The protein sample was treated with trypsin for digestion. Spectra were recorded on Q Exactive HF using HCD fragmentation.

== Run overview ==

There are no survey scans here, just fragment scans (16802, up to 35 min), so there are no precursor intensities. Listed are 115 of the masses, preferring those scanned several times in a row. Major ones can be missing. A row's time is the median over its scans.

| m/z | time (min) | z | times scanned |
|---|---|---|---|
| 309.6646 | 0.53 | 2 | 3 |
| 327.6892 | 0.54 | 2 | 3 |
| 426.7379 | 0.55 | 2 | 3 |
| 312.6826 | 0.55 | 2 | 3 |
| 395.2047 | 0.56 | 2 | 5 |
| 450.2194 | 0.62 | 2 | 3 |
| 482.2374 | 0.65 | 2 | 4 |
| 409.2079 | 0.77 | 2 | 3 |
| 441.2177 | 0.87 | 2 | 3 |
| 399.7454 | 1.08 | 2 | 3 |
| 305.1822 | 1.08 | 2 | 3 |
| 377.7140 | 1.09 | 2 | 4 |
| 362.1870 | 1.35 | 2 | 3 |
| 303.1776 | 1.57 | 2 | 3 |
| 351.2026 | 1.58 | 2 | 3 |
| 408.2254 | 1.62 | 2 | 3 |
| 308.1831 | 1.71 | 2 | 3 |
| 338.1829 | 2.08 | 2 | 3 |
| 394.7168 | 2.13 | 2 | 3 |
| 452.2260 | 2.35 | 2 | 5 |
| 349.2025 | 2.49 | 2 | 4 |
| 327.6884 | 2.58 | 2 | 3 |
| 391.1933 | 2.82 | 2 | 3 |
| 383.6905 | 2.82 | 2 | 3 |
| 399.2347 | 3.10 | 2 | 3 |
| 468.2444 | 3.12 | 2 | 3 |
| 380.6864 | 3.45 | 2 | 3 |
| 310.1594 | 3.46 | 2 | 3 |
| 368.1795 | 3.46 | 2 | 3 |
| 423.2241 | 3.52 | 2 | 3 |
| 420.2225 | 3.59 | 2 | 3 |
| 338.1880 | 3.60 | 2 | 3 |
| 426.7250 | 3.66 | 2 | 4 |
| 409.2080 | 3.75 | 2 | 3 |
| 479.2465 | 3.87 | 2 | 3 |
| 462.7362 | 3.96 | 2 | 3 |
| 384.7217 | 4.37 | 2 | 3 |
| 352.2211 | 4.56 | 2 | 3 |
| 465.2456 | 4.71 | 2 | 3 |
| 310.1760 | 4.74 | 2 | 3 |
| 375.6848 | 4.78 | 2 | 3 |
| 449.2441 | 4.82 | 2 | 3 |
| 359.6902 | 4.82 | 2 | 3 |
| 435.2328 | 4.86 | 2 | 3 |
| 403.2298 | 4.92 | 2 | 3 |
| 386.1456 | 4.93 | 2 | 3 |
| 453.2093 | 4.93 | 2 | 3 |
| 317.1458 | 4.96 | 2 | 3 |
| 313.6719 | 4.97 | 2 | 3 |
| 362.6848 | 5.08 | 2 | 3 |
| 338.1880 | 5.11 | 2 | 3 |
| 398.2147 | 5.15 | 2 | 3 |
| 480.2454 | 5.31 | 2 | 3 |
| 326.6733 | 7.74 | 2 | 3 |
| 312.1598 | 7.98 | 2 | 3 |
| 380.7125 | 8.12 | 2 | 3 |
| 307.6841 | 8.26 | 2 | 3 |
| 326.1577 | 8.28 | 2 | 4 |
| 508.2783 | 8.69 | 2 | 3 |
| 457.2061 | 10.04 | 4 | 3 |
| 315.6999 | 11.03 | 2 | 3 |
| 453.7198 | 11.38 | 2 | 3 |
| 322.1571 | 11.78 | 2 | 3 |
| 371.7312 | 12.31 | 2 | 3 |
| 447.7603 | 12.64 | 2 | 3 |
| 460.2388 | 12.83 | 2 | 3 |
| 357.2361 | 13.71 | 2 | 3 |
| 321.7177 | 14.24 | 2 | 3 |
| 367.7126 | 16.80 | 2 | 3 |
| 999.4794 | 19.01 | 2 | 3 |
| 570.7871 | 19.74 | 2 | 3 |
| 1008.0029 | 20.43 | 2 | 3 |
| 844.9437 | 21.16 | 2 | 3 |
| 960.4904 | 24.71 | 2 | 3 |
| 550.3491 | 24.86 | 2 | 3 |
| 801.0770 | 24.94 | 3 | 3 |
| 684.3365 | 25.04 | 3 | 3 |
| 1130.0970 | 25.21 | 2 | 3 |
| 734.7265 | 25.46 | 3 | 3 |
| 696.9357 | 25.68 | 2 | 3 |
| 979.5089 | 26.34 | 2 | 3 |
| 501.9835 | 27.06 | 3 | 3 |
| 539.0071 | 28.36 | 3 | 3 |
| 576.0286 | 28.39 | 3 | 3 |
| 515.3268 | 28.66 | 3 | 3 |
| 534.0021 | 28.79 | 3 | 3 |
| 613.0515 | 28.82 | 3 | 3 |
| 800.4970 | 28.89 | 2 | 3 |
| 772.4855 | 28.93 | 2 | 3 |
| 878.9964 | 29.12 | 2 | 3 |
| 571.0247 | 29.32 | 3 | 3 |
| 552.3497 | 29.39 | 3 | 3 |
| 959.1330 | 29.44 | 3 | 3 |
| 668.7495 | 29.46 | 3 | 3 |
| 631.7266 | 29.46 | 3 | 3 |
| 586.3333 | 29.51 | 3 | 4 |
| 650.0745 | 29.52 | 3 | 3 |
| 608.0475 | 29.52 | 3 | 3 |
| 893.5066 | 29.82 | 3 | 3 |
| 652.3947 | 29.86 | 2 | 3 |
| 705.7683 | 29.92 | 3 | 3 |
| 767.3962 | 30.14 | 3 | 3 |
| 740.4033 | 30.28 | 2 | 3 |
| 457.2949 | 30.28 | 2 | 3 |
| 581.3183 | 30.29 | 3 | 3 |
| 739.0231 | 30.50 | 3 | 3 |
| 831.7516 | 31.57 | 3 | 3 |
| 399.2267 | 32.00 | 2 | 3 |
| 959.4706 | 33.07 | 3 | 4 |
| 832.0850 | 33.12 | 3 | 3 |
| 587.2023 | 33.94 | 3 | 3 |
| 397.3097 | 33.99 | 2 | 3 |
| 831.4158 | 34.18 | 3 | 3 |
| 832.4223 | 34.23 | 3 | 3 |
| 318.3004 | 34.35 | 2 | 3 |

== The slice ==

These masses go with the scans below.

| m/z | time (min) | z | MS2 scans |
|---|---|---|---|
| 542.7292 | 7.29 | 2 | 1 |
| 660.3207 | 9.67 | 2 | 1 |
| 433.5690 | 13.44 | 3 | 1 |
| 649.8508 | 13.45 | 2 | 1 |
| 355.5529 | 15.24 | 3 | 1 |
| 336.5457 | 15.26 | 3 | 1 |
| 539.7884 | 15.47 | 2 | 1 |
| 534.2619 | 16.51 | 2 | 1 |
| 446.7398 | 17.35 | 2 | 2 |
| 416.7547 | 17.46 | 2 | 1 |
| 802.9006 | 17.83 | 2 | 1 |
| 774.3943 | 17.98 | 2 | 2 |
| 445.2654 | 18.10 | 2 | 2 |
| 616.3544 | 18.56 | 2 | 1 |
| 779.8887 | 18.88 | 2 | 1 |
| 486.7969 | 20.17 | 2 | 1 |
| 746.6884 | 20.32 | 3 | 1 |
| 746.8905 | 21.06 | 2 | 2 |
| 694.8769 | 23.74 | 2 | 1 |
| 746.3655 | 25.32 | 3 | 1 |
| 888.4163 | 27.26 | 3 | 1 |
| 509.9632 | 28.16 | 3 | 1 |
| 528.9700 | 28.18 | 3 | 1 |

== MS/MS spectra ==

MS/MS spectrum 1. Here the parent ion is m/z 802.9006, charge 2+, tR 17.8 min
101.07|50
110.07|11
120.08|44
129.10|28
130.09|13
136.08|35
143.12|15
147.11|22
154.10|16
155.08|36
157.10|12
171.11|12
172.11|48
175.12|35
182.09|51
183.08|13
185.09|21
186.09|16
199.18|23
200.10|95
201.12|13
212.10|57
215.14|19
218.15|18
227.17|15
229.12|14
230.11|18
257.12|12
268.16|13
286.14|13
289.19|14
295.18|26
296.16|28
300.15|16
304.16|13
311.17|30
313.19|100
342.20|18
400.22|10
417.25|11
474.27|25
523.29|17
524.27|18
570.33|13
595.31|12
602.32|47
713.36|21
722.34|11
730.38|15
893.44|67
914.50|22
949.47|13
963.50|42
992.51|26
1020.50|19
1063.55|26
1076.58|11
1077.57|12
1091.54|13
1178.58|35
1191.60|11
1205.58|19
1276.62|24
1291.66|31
Peak assignments: y1 +R = 175.12; y2 +E = 304.16; y6 = 722.34; y8 +NL = 949.47; y9 +A = 1020.50; y10 +A = 1091.54; y11 +N = 1205.58; y12 +A = 1276.62; b2 +(cam)-AT = 230.11; b4 +VA = 400.22; b2-18 = 212.10; b3-18 = 311.17; a1 = 101.07; int ANA = 257.12; imm(F) = 120.08
Rank 1: (cam)-ATVANAANLAAFEER 0.70

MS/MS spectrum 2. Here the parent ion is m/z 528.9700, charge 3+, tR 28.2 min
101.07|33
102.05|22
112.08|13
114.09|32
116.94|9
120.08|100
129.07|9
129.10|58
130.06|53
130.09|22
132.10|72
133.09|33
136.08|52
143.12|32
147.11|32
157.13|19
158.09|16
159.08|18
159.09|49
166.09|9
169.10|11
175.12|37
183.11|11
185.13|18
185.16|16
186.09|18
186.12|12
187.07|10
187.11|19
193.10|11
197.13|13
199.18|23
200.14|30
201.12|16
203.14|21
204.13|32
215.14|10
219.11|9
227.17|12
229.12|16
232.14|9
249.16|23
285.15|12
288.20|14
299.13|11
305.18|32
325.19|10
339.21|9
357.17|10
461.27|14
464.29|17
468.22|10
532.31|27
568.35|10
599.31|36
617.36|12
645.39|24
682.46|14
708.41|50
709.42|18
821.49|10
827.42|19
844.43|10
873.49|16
Peak assignments: y1 +K = 147.11; y2 +G = 204.13; y3 +T = 305.18; y5 +GV = 461.27; y6 +A = 532.31; y7 +L = 645.39; y9 +DI = 873.49; b1 +(cam)-A = 129.07; b2 +G = 186.09; b3 +V = 285.15; b6 +SNL = 599.31; b8 +LD = 827.42; y1-18 = 129.10; y1-17 = 130.09; y2-18 = 186.12; y2-17 = 187.11; b5-18 = 468.22; a1 = 101.07; a2 = 158.09
Rank 1: (cam)-AGVSNLLDILAGVTGK 0.90

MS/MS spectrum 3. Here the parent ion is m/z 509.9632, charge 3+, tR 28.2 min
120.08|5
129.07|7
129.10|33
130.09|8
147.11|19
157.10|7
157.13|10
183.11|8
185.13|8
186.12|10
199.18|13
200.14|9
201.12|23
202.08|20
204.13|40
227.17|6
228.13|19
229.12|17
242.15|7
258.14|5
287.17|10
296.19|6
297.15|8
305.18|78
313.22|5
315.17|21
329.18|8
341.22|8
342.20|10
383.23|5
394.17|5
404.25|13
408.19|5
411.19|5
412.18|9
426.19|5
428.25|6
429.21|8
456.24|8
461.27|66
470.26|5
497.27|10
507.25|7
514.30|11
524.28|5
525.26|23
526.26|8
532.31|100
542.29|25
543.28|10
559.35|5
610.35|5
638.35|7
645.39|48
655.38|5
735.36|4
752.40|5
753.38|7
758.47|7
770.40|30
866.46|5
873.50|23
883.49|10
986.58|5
Compared with scan 2, this peptide measures about 57.02 Da lighter. Recurring here: that scan's y1, y2, y3, y5, y6, y7 and y9. Shifted by that mass: that scan's b2 to 129.07, b3 to 228.13, b6 to 542.29, b8 to 770.40.
Peak assignments: y1 +K = 147.11; y2 +G = 204.13; y3 +T = 305.18; y4 +V = 404.25; y5 +G = 461.27; y6 +A = 532.31; y7 +L = 645.39; y8 +I = 758.47; y9 +D = 873.50; y10 +L = 986.58; b2 +AG = 129.07; b3 +V = 228.13; b4 +S = 315.17; b5 +N = 429.21; b6 +L = 542.29; b8 +LD = 770.40; b9 +I = 883.49; y1-18 = 129.10; y1-17 = 130.09; y2-18 = 186.12; y3-18 = 287.17; y6-18 = 514.30; y6-17^2 = 258.14; y9-18^2 = 428.25; b4-18 = 297.15; b5-18 = 411.19; b5-17 = 412.18; b6-18 = 524.28; b6-17 = 525.26; b7-17 = 638.35; b8-18 = 752.40; b8-17 = 753.38; b9-17 = 866.46; a3 = 200.14; int GV = 157.10; int LA-28 = 157.13; int VT-18 = 183.11; int LA = 185.13; int LL-28 = 199.18; int VT = 201.12; int SN = 202.08; int LL = 227.17; int LD = 229.12; int LAG = 242.15; int AGVT = 329.18; int NLL = 341.22; int LLD = 342.20; int NLLD = 456.24
Rank 1: AGVSNLLDILAGVTGK 0.99

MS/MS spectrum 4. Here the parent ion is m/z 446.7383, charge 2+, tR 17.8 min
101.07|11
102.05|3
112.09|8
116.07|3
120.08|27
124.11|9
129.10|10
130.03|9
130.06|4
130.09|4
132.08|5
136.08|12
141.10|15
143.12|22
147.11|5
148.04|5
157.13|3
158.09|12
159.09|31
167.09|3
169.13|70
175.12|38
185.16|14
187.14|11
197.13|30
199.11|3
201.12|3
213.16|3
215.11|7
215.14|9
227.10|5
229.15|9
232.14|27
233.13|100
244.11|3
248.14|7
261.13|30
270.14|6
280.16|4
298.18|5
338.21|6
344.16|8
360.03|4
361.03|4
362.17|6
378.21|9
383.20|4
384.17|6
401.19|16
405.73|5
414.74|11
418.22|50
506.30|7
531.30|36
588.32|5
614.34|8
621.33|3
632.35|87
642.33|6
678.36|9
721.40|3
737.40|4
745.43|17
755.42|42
Peak assignments: y1 +R = 175.12; y2 +G = 232.14; y3 +W = 418.22; y4 +I = 531.30; y5 +T = 632.35; y6 +L = 745.43; b2 +M(ox)L = 261.13; b3 +T = 362.17; y1-17 = 158.09; y2-17 = 215.11; y3-17 = 401.19; y5-18 = 614.34; b2-64 = 197.13; b3-64 = 298.18; b3-18 = 344.16; a2 = 233.13; prec-64^2 = 414.74; int LT-28 = 187.14; int LT = 215.14; int WG = 244.11; imm(R-17) = 112.09; imm(W) = 159.09
Rank 1: M(ox)LTIWGR 0.99

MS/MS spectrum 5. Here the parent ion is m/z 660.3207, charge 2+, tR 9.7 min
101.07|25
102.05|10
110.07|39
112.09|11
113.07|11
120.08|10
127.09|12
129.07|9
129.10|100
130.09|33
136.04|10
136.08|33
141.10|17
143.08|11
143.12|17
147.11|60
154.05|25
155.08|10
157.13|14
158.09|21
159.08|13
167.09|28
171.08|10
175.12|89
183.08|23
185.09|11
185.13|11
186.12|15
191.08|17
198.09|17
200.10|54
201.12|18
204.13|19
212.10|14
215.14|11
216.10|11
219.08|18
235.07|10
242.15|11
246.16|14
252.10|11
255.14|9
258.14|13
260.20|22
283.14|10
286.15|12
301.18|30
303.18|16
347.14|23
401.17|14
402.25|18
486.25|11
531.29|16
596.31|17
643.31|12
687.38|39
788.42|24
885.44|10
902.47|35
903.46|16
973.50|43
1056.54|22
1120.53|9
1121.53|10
Peak assignments: y1 +R = 175.12; y2 +Q = 303.18; y3 +V = 402.25; y4 +E = 531.29; y6 +GV = 687.38; y7 +T = 788.42; y8 +N = 902.47; y9 +A = 973.50; y10 +M(ox) = 1120.53; b2 +AQ = 200.10; b3 +M(ox) = 347.14; y1-17 = 158.09; y2-17 = 286.15; y8-17 = 885.44; y10-64 = 1056.54; b2-17 = 183.08; b3-64 = 283.14; int TGV = 258.14; imm(Q) = 101.07; imm(E) = 102.05; imm(R-17) = 112.09; y10 13C = 1121.53
Rank 1: AQM(ox)ANTGVEVQR 0.99

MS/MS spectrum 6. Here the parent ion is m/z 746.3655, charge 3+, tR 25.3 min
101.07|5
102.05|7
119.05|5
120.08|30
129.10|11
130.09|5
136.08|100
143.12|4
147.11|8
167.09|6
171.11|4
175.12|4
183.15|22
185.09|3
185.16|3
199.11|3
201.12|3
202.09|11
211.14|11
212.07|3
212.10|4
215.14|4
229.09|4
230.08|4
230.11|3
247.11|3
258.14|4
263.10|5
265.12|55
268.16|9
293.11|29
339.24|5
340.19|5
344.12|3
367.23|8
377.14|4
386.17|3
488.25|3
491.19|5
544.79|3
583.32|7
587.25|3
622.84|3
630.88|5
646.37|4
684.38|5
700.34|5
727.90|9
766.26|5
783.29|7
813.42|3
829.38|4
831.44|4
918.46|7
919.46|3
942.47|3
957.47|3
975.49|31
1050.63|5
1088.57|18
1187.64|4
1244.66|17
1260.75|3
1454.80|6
Peak assignments: y1 +K = 147.11; y4 +H(cam)LE = 583.32; y6 +FT = 831.44; y7 +S = 918.46; y8 +G = 975.49; y8^2 = 488.25; y9 +I = 1088.57; y9^2 = 544.79; y10 +V = 1187.64; y11 +G = 1244.66; y11^2 = 622.84; y13 +PL = 1454.80; y13^2 = 727.90; b2 +YE = 293.11; b6 = 783.29; y1-18 = 129.10; y1-17 = 130.09; y2-18 = 258.14; y6-18 = 813.42; y8-18 = 957.47; b6-17 = 766.26; a2 = 265.12; int LG-28 = 143.12; int LG = 171.11; int PL-28 = 183.15; int PL = 211.14; int NP = 212.10; int NN = 229.09; int DN = 230.08; int FD = 263.10; int PLG = 268.16; int DNN = 344.12; int PLGV = 367.23; int FDN = 377.14; int FDNN = 491.19; imm(E) = 102.05; imm(F) = 120.08; imm(Y) = 136.08
Rank 1: YEFDNNPLGVIGSFTH(cam)LEK 0.75

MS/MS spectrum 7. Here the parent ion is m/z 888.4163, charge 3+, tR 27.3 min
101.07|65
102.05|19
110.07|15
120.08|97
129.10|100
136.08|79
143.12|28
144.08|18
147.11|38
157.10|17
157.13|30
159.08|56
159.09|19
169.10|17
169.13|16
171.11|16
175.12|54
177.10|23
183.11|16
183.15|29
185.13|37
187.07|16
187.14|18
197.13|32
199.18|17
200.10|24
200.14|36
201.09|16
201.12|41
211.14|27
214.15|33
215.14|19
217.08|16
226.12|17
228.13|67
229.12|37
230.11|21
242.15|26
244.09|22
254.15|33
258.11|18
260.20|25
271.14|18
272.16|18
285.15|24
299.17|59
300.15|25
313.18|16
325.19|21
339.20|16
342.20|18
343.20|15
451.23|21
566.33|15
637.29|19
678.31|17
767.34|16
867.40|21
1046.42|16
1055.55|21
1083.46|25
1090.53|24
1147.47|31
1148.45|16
Peak assignments: y1 +R = 175.12; y3 +FE = 451.23; y3^2 = 226.12; y5 +AD = 637.29; y8 +DFM(ox) = 1046.42; y9 +T = 1147.47; b2 +AS = 159.08; b3 +I = 272.16; b7 = 767.34; y7-64 = 867.40; b3-18 = 254.15; int AGV = 228.13; int LAG = 242.15; int GVQ = 285.15; int VQA = 299.17; int QAL = 313.18; int PLAG = 339.20; int PLAGVQ = 566.33; imm(Q) = 101.07; imm(E) = 102.05; imm(F) = 120.08; imm(Y) = 136.08
Rank 1: ASIYNAM(ox)PLAGVQALTDFM(ox)ADFER 0.90

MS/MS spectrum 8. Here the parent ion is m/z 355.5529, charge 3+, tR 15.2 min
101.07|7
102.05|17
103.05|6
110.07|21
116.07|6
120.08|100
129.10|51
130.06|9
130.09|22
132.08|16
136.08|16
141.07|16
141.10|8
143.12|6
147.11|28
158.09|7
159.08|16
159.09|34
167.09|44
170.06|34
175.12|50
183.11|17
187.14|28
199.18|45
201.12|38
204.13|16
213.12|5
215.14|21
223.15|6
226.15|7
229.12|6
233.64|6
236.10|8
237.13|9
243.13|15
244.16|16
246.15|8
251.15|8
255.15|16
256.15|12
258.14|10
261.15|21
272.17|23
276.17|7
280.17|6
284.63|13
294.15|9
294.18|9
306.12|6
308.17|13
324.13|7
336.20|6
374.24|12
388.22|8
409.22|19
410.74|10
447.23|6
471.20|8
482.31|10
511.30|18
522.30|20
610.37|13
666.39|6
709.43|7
Peak assignments: y1 +K = 147.11; y2 +G = 204.13; y4 +H(cam)I = 511.30; y4^2 = 256.15; y5 +V = 610.37; y6 +V = 709.43; y1-18 = 129.10; y1-17 = 130.09; y7-18^2 = 410.74; a2 = 199.18; imm(E) = 102.05; imm(H) = 110.07
Rank 1: LIEVVH(cam)IGK 0.35

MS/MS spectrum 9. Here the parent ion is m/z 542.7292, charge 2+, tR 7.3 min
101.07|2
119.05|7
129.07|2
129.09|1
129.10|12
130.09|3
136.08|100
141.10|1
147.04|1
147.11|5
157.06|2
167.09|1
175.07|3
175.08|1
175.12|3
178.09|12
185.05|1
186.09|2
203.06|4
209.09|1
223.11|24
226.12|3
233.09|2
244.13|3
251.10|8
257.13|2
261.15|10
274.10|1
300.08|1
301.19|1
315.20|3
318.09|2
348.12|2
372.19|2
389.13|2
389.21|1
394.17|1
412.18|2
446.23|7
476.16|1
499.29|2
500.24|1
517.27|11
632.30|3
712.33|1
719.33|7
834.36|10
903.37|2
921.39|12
Peak assignments: y1 +K = 147.11; y2 +N = 261.15; y3 +Q = 389.21; y4 +G = 446.23; y5 +A = 517.27; y6 +D = 632.30; y7 +S = 719.33; y8 +D = 834.36; y9 +S = 921.39; b2 +YS = 251.10; y1-18 = 129.10; y1-17 = 130.09; y2-17 = 244.13; y3-17 = 372.19; y5-17 = 500.24; y9-18 = 903.37; b2-18 = 233.09; b3-18 = 348.12; a2 = 223.11; int AG = 129.07; int SD-28 = 175.07; int SD-18 = 185.05; int GQ = 186.09; int SD = 203.06; int AGQ = 257.13; int SDA = 274.10; int DSD-18 = 300.08; int DSD = 318.09; int DSDA = 389.13; imm(Q) = 101.07; imm(Y) = 136.08
Rank 1: YSDSDAGQNK 0.99

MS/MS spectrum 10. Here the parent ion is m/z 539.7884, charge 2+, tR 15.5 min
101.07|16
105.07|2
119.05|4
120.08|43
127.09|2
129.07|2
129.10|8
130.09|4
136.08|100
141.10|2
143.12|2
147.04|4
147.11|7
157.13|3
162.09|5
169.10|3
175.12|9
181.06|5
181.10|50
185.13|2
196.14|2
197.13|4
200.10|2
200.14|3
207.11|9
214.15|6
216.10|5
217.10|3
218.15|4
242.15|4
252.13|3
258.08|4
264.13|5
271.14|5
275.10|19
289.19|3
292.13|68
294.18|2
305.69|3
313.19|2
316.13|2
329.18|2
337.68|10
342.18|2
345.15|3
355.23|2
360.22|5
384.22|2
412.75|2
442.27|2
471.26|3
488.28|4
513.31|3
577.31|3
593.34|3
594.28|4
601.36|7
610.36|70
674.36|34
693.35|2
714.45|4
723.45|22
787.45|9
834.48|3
Peak assignments: y1 +R = 175.12; y5 = 577.31; y6 +P = 674.36; y6^2 = 337.68; y7 +I = 787.45; b2 +YQ = 292.13; y5-64 = 513.31; y6-64 = 610.36; y6-64^2 = 305.69; y7-64 = 723.45; b2-17 = 275.10; a2 = 264.13; int PA-28 = 141.10; int LA-28 = 157.13; int PA = 169.10; int LA = 185.13; int QI-28 = 214.15; int QI = 242.15; int PAM(ox) = 316.13; imm(Q) = 101.07; imm(Y) = 136.08
Rank 1: YQIPAM(ox)LAR 0.99

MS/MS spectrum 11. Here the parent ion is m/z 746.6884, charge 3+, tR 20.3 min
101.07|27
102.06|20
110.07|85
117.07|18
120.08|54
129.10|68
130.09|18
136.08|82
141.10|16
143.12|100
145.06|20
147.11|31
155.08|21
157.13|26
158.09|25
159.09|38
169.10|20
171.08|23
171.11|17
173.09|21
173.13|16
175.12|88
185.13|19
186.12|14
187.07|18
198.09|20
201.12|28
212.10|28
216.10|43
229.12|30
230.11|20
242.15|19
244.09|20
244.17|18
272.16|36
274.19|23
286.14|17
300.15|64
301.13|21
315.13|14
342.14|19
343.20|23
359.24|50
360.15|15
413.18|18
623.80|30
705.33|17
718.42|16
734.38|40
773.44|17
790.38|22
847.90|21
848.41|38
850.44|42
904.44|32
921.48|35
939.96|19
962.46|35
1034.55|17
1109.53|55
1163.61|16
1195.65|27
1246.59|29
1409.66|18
Peak assignments: y1 +R = 175.12; y3 +AI = 359.24; y6 +PYD = 734.38; y8 +NN = 962.46; y9 +F = 1109.53; y10 +H = 1246.59; y10^2 = 623.80; y11 +Y = 1409.66; y11^2 = 705.33; y13^2 +AV = 790.38; y14^2 +D = 847.90; y15^2 +L = 904.44; y16^2 +A = 939.96; b2 +GS = 145.06; b4 +NT = 360.15; y1-17 = 158.09; b4-18 = 342.14; b5-18 = 413.18; a2 = 117.07; int AV-28 = 143.12; int TA-18 = 155.08; int AL-28 = 157.13; int AV = 171.11; int TA = 173.09; int AL = 185.13; int DA = 187.07; int NT-18 = 198.09; int LD-28 = 201.12; int NP = 212.10; int NT = 216.10; int LD = 229.12; int DAV = 286.14; int ALD = 300.15; int YH = 301.13; imm(H) = 110.07; imm(F) = 120.08; imm(Y) = 136.08; y14^2 13C = 848.41
Rank 1: GSNTALDAVYHFNNPYDAIR 0.99

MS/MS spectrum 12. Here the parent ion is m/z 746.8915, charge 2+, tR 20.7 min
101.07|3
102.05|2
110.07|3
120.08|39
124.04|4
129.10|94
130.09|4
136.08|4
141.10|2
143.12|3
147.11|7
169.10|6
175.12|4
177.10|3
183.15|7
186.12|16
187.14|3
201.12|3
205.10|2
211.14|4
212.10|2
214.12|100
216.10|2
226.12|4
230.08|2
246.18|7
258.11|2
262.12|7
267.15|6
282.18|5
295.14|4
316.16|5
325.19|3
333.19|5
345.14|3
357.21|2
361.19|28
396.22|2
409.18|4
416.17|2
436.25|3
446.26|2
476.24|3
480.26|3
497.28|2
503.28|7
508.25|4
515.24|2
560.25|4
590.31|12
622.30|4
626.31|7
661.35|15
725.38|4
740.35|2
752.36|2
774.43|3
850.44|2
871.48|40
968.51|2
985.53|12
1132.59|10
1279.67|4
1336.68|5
Peak assignments: y1 +K = 147.11; y2 +V = 246.18; y4 +AE = 446.26; y5 +G = 503.28; y6 +S = 590.31; y7 +A = 661.35; y8 +I = 774.43; y9 +P = 871.48; y9^2 = 436.25; y10 +N = 985.53; y11 +F = 1132.59; y12 +F = 1279.67; y13 +G = 1336.68; b2 +(cam)-VG = 214.12; b3 +F = 361.19; b4 +F = 508.25; b5 +N = 622.30; y1-17 = 130.09; y3-18 = 357.21; y10-17 = 968.51; a1 = 129.10; a2 = 186.12; a3 = 333.19; a4 = 480.26; int GF-28 = 177.10; int PI-28 = 183.15; int GF = 205.10; int PI = 211.14; int NP = 212.10; int ASG = 216.10; int GAE = 258.11; int FN = 262.12; int FF-28 = 267.15; int PIA = 282.18; int FF = 295.14; int NPI = 325.19; int SGAE = 345.14; int NPIA = 396.22; int FFN = 409.18; imm(E) = 102.05; imm(F) = 120.08
Rank 1: (cam)-VGFFNPIASGAEVK 0.85

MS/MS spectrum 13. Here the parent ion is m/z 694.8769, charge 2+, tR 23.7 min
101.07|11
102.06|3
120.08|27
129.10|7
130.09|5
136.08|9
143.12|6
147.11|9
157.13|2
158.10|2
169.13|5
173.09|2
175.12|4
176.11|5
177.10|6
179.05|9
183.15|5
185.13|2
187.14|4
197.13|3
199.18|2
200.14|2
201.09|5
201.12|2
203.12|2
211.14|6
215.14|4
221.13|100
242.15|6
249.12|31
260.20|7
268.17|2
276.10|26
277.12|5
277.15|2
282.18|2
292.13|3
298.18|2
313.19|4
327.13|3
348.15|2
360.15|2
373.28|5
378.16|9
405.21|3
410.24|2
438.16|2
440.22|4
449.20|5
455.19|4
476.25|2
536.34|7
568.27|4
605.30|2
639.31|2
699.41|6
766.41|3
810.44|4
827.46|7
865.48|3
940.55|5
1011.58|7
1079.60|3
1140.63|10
Peak assignments: y1 +K = 147.11; y2 +L = 260.20; y3 +L = 373.28; y4 +Y = 536.34; y5 +Y = 699.41; y6 +Q = 827.46; y7 +I = 940.55; y8 +A = 1011.58; y9 +E = 1140.63; b2 +TF = 249.12; b3 +E = 378.16; b4 +A = 449.20; y1-18 = 129.10; y1-17 = 130.09; y6-17 = 810.44; b3-18 = 360.15; a2 = 221.13; int AI-28 = 157.13; int EA-28 = 173.09; int AI = 185.13; int EA = 201.09; int IQ = 242.15; int FE = 277.12; int YL = 277.15; int QY = 292.13; int AIQ = 313.19; int YY = 327.13; int IQY = 405.21; int YYL = 440.22; int QYY = 455.19; int AIQY = 476.25; int IQYY = 568.27; imm(Q) = 101.07; imm(E) = 102.06; imm(F) = 120.08; imm(Y) = 136.08
Rank 1: TFEAIQYYLLK 0.99

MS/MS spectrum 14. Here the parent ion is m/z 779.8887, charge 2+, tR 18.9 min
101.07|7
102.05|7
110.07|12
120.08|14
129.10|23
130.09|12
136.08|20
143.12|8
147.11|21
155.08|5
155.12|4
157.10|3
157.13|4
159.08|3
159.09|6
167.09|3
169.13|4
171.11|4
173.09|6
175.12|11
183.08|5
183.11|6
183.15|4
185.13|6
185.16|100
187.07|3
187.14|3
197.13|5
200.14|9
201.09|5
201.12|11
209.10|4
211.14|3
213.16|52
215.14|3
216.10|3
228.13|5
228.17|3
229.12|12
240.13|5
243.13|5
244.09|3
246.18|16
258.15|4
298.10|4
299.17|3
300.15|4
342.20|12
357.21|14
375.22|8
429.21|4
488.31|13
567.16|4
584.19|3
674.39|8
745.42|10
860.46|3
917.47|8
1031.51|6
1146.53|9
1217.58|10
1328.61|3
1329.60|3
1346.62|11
Peak assignments: y1 +K = 147.11; y2 +V = 246.18; y3 +E = 375.22; y4 +L = 488.31; y5 +W = 674.39; y6 +A = 745.42; y8 +GD = 917.47; y9 +N = 1031.51; y10 +D = 1146.53; y11 +A = 1217.58; y12 +E = 1346.62; b2 +IV = 213.16; b3 +E = 342.20; y1-18 = 129.10; y1-17 = 130.09; y2-18 = 228.17; y3-18 = 357.21; y12-18 = 1328.61; y12-17 = 1329.60; a2 = 185.16; int AD-28 = 159.08; int EA-28 = 173.09; int EA-18 = 183.08; int AD = 187.07; int EA = 201.09; int VE-28 = 201.12; int LE-28 = 215.14; int VE = 229.12; int LE = 243.13; int GDA = 244.09; int WLE = 429.21; imm(E) = 102.05; imm(W) = 159.09
Rank 1: IVEADNGDAWLEVK 0.99

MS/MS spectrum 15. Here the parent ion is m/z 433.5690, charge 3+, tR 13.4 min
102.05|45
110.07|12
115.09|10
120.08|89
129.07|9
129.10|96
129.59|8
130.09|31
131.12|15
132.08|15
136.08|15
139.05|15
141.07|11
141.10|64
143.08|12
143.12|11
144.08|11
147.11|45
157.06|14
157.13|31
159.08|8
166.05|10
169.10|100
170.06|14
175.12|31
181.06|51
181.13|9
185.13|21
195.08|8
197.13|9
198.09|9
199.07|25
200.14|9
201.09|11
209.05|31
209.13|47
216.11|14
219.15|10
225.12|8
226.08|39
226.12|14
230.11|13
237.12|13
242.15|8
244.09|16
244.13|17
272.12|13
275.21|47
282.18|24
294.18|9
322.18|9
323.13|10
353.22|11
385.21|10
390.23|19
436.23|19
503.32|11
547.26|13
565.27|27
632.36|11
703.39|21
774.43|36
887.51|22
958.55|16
Peak assignments: y1 +K = 147.11; y2 +K = 275.21; y3 +D = 390.23; y4 +L = 503.32; y5 +E = 632.36; y6 +A = 703.39; y7 +A = 774.43; y8 +I = 887.51; y9 +A = 958.55; b2 +EN = 244.09; y1-18 = 129.10; y1-17 = 130.09; y2-17^2 = 129.59; b2-18 = 226.08; b3-18 = 323.13; a1 = 102.05; int AAE = 272.12; int PAI = 282.18; int PAIA = 353.22; int IAAE = 385.21
Rank 1: ENPAIAAELDKK 0.99

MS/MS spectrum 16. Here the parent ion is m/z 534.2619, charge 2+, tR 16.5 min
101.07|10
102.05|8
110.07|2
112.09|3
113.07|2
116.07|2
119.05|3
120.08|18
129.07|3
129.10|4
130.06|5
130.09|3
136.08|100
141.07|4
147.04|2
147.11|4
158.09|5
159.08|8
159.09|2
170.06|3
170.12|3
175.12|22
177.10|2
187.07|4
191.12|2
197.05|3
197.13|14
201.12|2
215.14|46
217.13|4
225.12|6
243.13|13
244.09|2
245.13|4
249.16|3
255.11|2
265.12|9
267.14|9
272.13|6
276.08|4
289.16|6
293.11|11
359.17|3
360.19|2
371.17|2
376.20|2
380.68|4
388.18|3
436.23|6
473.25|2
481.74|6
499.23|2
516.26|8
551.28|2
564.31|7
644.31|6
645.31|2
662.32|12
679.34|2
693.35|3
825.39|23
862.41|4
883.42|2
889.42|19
Peak assignments: y1 +R = 175.12; y2 +N = 289.16; y3 +F = 436.23; y4^2 +P = 267.14; y5 +E = 662.32; y6 +Y = 825.39; b2 +EL = 243.13; y1-17 = 158.09; y2-17 = 272.13; y4-17 = 516.26; y5-18 = 644.31; b2-18 = 225.12; b3-18 = 388.18; a1 = 102.05; a2 = 215.14; int PF-28 = 217.13; int PF = 245.13; int YE-28 = 265.12; int YE = 293.11; int PFN = 359.17; imm(R-17) = 112.09; imm(F) = 120.08; imm(Y) = 136.08
Rank 1: ELYEPFNR 0.95

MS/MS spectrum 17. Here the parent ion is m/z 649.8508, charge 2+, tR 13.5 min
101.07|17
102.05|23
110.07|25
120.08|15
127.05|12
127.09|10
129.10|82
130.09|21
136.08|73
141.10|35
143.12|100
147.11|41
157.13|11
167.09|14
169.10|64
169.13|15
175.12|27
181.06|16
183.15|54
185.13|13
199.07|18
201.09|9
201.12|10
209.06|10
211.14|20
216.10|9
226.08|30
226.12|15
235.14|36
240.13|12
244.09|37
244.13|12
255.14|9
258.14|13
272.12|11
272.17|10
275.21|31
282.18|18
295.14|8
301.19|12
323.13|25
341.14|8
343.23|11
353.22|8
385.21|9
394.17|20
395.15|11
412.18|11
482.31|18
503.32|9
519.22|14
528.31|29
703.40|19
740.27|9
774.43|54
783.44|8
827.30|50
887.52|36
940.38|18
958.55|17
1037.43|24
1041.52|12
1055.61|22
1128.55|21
The same neutral mass as scan 15, at another charge and at about the same time. Shared peaks include that scan's b2, y1, y2, y4, y6, y7, y8 and y9.
Peak assignments: y1 +K = 147.11; y2 +K = 275.21; y4 +LD = 503.32; y6 +AE = 703.40; y7 +A = 774.43; y8 +I = 887.52; y9 +A = 958.55; y10 +P = 1055.61; y10^2 = 528.31; b2 +EN = 244.09; b3 +P = 341.14; b4 +A = 412.18; y1-18 = 129.10; y1-17 = 130.09; b2-18 = 226.08; b3-18 = 323.13; b4-18 = 394.17; b4-17 = 395.15; a1 = 102.05; a2 = 216.10; int AAE = 272.12; int PAI = 282.18; int PAIA = 353.22; int IAAE = 385.21
Rank 1: ENPAIAAELDKK 0.99

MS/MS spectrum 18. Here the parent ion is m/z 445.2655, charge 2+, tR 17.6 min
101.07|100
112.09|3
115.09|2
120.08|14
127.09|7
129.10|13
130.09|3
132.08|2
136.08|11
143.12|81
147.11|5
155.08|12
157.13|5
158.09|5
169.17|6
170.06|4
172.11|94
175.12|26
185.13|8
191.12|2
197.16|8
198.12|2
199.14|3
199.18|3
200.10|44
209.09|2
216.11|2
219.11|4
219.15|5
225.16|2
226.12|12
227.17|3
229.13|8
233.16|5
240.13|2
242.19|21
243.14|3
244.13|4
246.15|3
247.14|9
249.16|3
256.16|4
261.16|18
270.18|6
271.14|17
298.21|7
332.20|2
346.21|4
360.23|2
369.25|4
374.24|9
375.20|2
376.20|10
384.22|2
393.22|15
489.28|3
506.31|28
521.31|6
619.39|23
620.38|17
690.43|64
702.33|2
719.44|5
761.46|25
Peak assignments: y1 +R = 175.12; y2 +A = 246.15; y3 +F = 393.22; y4 +L = 506.31; y5 +L = 619.39; y6 +A = 690.43; y7 +A = 761.46; b2 +(cam)-AA = 200.10; b3 +A = 271.14; b4 +L = 384.22; y1-17 = 158.09; y2-17 = 229.13; y3-17 = 376.20; y4-17 = 489.28; a1 = 101.07; a2 = 172.11; a3 = 243.14; int AL-28 = 157.13; int AL = 185.13; int FA-28 = 191.12; int LL-28 = 199.18; int FA = 219.11; int LL = 227.17; int AAL = 256.16; int ALL = 298.21; int LFA = 332.20; int AALL = 369.25; imm(R-17) = 112.09; imm(F) = 120.08
Rank 1: (cam)-AAALLFAR 0.85

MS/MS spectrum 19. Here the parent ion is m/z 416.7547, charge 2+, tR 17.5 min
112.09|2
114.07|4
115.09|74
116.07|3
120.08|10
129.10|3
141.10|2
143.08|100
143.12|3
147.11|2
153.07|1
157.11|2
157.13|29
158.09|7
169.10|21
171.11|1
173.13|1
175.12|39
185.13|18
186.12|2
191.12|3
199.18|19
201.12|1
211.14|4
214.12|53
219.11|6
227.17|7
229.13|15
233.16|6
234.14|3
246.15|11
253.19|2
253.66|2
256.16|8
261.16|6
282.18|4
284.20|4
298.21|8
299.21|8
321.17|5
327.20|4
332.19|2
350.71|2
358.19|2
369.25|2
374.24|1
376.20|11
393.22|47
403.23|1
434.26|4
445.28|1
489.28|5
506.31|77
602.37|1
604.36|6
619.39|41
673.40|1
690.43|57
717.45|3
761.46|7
Against scan 18, the neutral mass is about 57.02 Da lighter. Shared peaks include scan 18's y1, y2, y3, y4, y5, y6 and y7. Shifted by that mass: that scan's b2 to 143.08, b3 to 214.12, b4 to 327.20.
Peak assignments: y1 +R = 175.12; y2 +A = 246.15; y3 +F = 393.22; y4 +L = 506.31; y4^2 = 253.66; y5 +L = 619.39; y6 +A = 690.43; y7 +A = 761.46; b2 +AA = 143.08; b3 +A = 214.12; b4 +L = 327.20; y1-18 = 157.11; y1-17 = 158.09; y2-17 = 229.13; y3-17 = 376.20; y4-17 = 489.28; y5-17 = 602.37; y6-17 = 673.40; a2 = 115.09; a3 = 186.12; a4 = 299.21; int AL-28 = 157.13; int AL = 185.13; int FA-28 = 191.12; int LL-28 = 199.18; int FA = 219.11; int LL = 227.17; int LF-28 = 233.16; int AAL = 256.16; int LF = 261.16; int ALL = 298.21; int LFA = 332.19; int AALL = 369.25; int LLF = 374.24; int ALLF = 445.28; imm(R-17) = 112.09; imm(F) = 120.08
Rank 1: AAALLFAR 0.99

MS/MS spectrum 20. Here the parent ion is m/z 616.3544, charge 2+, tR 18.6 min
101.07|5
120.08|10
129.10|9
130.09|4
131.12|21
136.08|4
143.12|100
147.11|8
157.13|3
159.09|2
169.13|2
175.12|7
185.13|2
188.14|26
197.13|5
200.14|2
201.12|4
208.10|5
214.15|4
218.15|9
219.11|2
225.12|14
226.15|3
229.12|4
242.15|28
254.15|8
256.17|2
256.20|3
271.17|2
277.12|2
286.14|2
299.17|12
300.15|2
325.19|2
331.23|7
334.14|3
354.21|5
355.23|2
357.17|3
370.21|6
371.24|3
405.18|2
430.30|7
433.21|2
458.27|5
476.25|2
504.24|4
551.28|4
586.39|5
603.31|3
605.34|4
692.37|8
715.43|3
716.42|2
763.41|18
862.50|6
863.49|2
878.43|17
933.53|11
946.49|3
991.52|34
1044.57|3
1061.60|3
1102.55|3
Peak assignments: y1 +K = 147.11; y2 +A = 218.15; y3 +I = 331.23; y4 +V = 430.30; y6 +GV = 586.39; y7 +E = 715.43; y8 +F = 862.50; y9 +A = 933.53; y10 +Q = 1061.60; b2 +(cam)-LQ = 299.17; b3 +A = 370.21; y1-18 = 129.10; y1-17 = 130.09; y2-18 = 200.14; y2-17 = 201.12; y9-18^2 = 458.27; y10-17 = 1044.57; a1 = 143.12; a2 = 271.17; int IA-28 = 157.13; int IA = 185.13; int AF = 219.11; int GVV = 256.17; int FE = 277.12; int EGV = 286.14; int FEG = 334.14; int AFEG = 405.18; int FEGV = 433.21; imm(Q) = 101.07; imm(F) = 120.08
Rank 1: (cam)-LQAFEGVVIAK 0.90

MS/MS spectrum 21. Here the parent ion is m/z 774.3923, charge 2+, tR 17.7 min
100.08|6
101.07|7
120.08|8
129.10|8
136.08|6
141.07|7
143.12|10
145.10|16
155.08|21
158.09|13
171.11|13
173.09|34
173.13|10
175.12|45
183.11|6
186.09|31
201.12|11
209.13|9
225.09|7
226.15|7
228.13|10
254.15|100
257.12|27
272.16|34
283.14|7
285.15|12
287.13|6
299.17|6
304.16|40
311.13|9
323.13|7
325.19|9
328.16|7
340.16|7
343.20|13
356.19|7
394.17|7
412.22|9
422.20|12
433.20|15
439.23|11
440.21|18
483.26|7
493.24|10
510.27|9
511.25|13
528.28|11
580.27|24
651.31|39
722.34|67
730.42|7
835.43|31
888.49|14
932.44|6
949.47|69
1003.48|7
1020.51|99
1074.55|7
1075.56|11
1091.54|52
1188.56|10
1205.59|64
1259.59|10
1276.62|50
Peak assignments: y1 +R = 175.12; y2 +E = 304.16; y3 +E = 433.20; y4 +F = 580.27; y5 +A = 651.31; y6 +A = 722.34; y7 +L = 835.43; y8 +N = 949.47; y9 +A = 1020.51; y10 +A = 1091.54; y11 +N = 1205.59; y12 +A = 1276.62; b2 +AT = 173.09; b3 +V = 272.16; b4 +A = 343.20; b6 +NA = 528.28; y1-17 = 158.09; y2-17 = 287.13; y8-17 = 932.44; y9-17 = 1003.48; y11-17 = 1188.56; y12-17 = 1259.59; b2-18 = 155.08; b3-18 = 254.15; b4-18 = 325.19; b5-18 = 439.23; b5-17 = 440.21; b6-18 = 510.27; b6-17 = 511.25; a2 = 145.10; int VA-28 = 143.12; int VA = 171.11; int TV-28 = 173.13; int TV-18 = 183.11; int AN = 186.09; int TV = 201.12; int NL = 228.13; int ANA = 257.12; int VAN = 285.15; int ANL = 299.17; int ANAA = 328.16; int VANA = 356.19; imm(F) = 120.08
Rank 1: ATVANAANLAAFEER 0.99

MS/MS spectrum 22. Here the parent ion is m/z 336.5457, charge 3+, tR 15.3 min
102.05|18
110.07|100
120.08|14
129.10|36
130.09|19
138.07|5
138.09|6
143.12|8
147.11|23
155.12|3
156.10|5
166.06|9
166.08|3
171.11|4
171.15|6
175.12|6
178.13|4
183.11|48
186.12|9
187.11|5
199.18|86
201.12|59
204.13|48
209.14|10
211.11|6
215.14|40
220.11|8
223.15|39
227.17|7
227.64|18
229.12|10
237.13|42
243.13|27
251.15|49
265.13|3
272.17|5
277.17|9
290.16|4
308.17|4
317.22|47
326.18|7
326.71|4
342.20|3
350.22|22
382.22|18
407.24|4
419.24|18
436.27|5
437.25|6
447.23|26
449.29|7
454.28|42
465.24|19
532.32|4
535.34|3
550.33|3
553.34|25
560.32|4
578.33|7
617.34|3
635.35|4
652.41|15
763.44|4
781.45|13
Peak assignments: y1 +K = 147.11; y2 +G = 204.13; y3 +I = 317.22; y4 +H = 454.28; y4^2 = 227.64; y5 +V = 553.34; y5^2 = 277.17; y6 +V = 652.41; y6^2 = 326.71; y7 +E = 781.45; b2 +LI = 227.17; y1-18 = 129.10; y1-17 = 130.09; y2-18 = 186.12; y2-17 = 187.11; y4-18 = 436.27; y4-17 = 437.25; y7-18 = 763.44; y7-18^2 = 382.22; a2 = 199.18; int IG-28 = 143.12; int IG = 171.11; int EV-28 = 201.12; int VH-28 = 209.14; int EV-18 = 211.11; int IE-28 = 215.14; int HI-28 = 223.15; int EV = 229.12; int VH = 237.13; int IE = 243.13; int HI = 251.15; int HIG = 308.17; int IEV = 342.20; int VHI = 350.22; int VHIG = 407.24; int VVHI = 449.29; int EVVH = 465.24; imm(E) = 102.05; imm(H) = 110.07
Rank 1: LIEVVHIGK 0.99

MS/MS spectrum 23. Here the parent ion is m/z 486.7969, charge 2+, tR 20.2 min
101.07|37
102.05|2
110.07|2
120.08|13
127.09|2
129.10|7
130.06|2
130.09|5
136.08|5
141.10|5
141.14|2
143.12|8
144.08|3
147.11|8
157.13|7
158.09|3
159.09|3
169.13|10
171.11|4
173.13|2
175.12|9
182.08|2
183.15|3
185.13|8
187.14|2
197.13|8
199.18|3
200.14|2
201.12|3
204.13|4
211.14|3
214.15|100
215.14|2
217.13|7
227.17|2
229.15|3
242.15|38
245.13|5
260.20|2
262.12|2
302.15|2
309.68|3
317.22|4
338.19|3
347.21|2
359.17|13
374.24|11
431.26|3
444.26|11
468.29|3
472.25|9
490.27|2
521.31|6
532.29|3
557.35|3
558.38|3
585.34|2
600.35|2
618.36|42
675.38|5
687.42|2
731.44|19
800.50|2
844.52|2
Peak assignments: y1 +K = 147.11; y2 +I = 260.20; y3 +G = 317.22; y4 +G = 374.24; y5 +F = 521.31; y6 +P = 618.36; y6^2 = 309.68; y7 +I = 731.44; y8 +L = 844.52; b2 +(cam)-AL = 242.15; y1-18 = 129.10; y1-17 = 130.09; a1 = 101.07; a2 = 214.15; int GI-28 = 143.12; int GI = 171.11; int IP-28 = 183.15; int LI-28 = 199.18; int IP = 211.14; int PF-28 = 217.13; int LI = 227.17; int PF = 245.13; int FGG = 262.12; int PFG = 302.15; int PFGG = 359.17; int PFGGI = 472.25; imm(F) = 120.08
Rank 1: (cam)-ALIPFGGIK 0.85

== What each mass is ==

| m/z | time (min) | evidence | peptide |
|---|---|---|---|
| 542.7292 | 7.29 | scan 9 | YSDSDAGQNK |
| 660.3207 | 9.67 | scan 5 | AQM(ox)ANTGVEVQR |
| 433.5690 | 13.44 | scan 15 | ENPAIAAELDKK |
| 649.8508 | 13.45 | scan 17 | ENPAIAAELDKK |
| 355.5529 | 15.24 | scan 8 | LIEVVH(cam)IGK (only a guess) |
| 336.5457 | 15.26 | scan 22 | LIEVVHIGK |
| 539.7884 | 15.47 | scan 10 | YQIPAM(ox)LAR |
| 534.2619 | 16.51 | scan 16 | ELYEPFNR |
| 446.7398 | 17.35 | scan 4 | M(ox)LTIWGR |
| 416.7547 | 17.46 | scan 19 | AAALLFAR |
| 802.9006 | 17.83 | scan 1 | (cam)-ATVANAANLAAFEER (uncertain) |
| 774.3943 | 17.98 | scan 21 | ATVANAANLAAFEER |
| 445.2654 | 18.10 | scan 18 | (cam)-AAALLFAR |
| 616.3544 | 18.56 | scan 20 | (cam)-LQAFEGVVIAK |
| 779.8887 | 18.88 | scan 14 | IVEADNGDAWLEVK |
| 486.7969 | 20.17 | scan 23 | (cam)-ALIPFGGIK |
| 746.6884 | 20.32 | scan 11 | GSNTALDAVYHFNNPYDAIR |
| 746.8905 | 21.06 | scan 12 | (cam)-VGFFNPIASGAEVK |
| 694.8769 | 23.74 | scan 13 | TFEAIQYYLLK |
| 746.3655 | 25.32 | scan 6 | YEFDNNPLGVIGSFTH(cam)LEK (uncertain) |
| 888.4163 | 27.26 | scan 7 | ASIYNAM(ox)PLAGVQALTDFM(ox)ADFER |
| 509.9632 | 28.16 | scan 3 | AGVSNLLDILAGVTGK |
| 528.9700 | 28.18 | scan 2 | (cam)-AGVSNLLDILAGVTGK |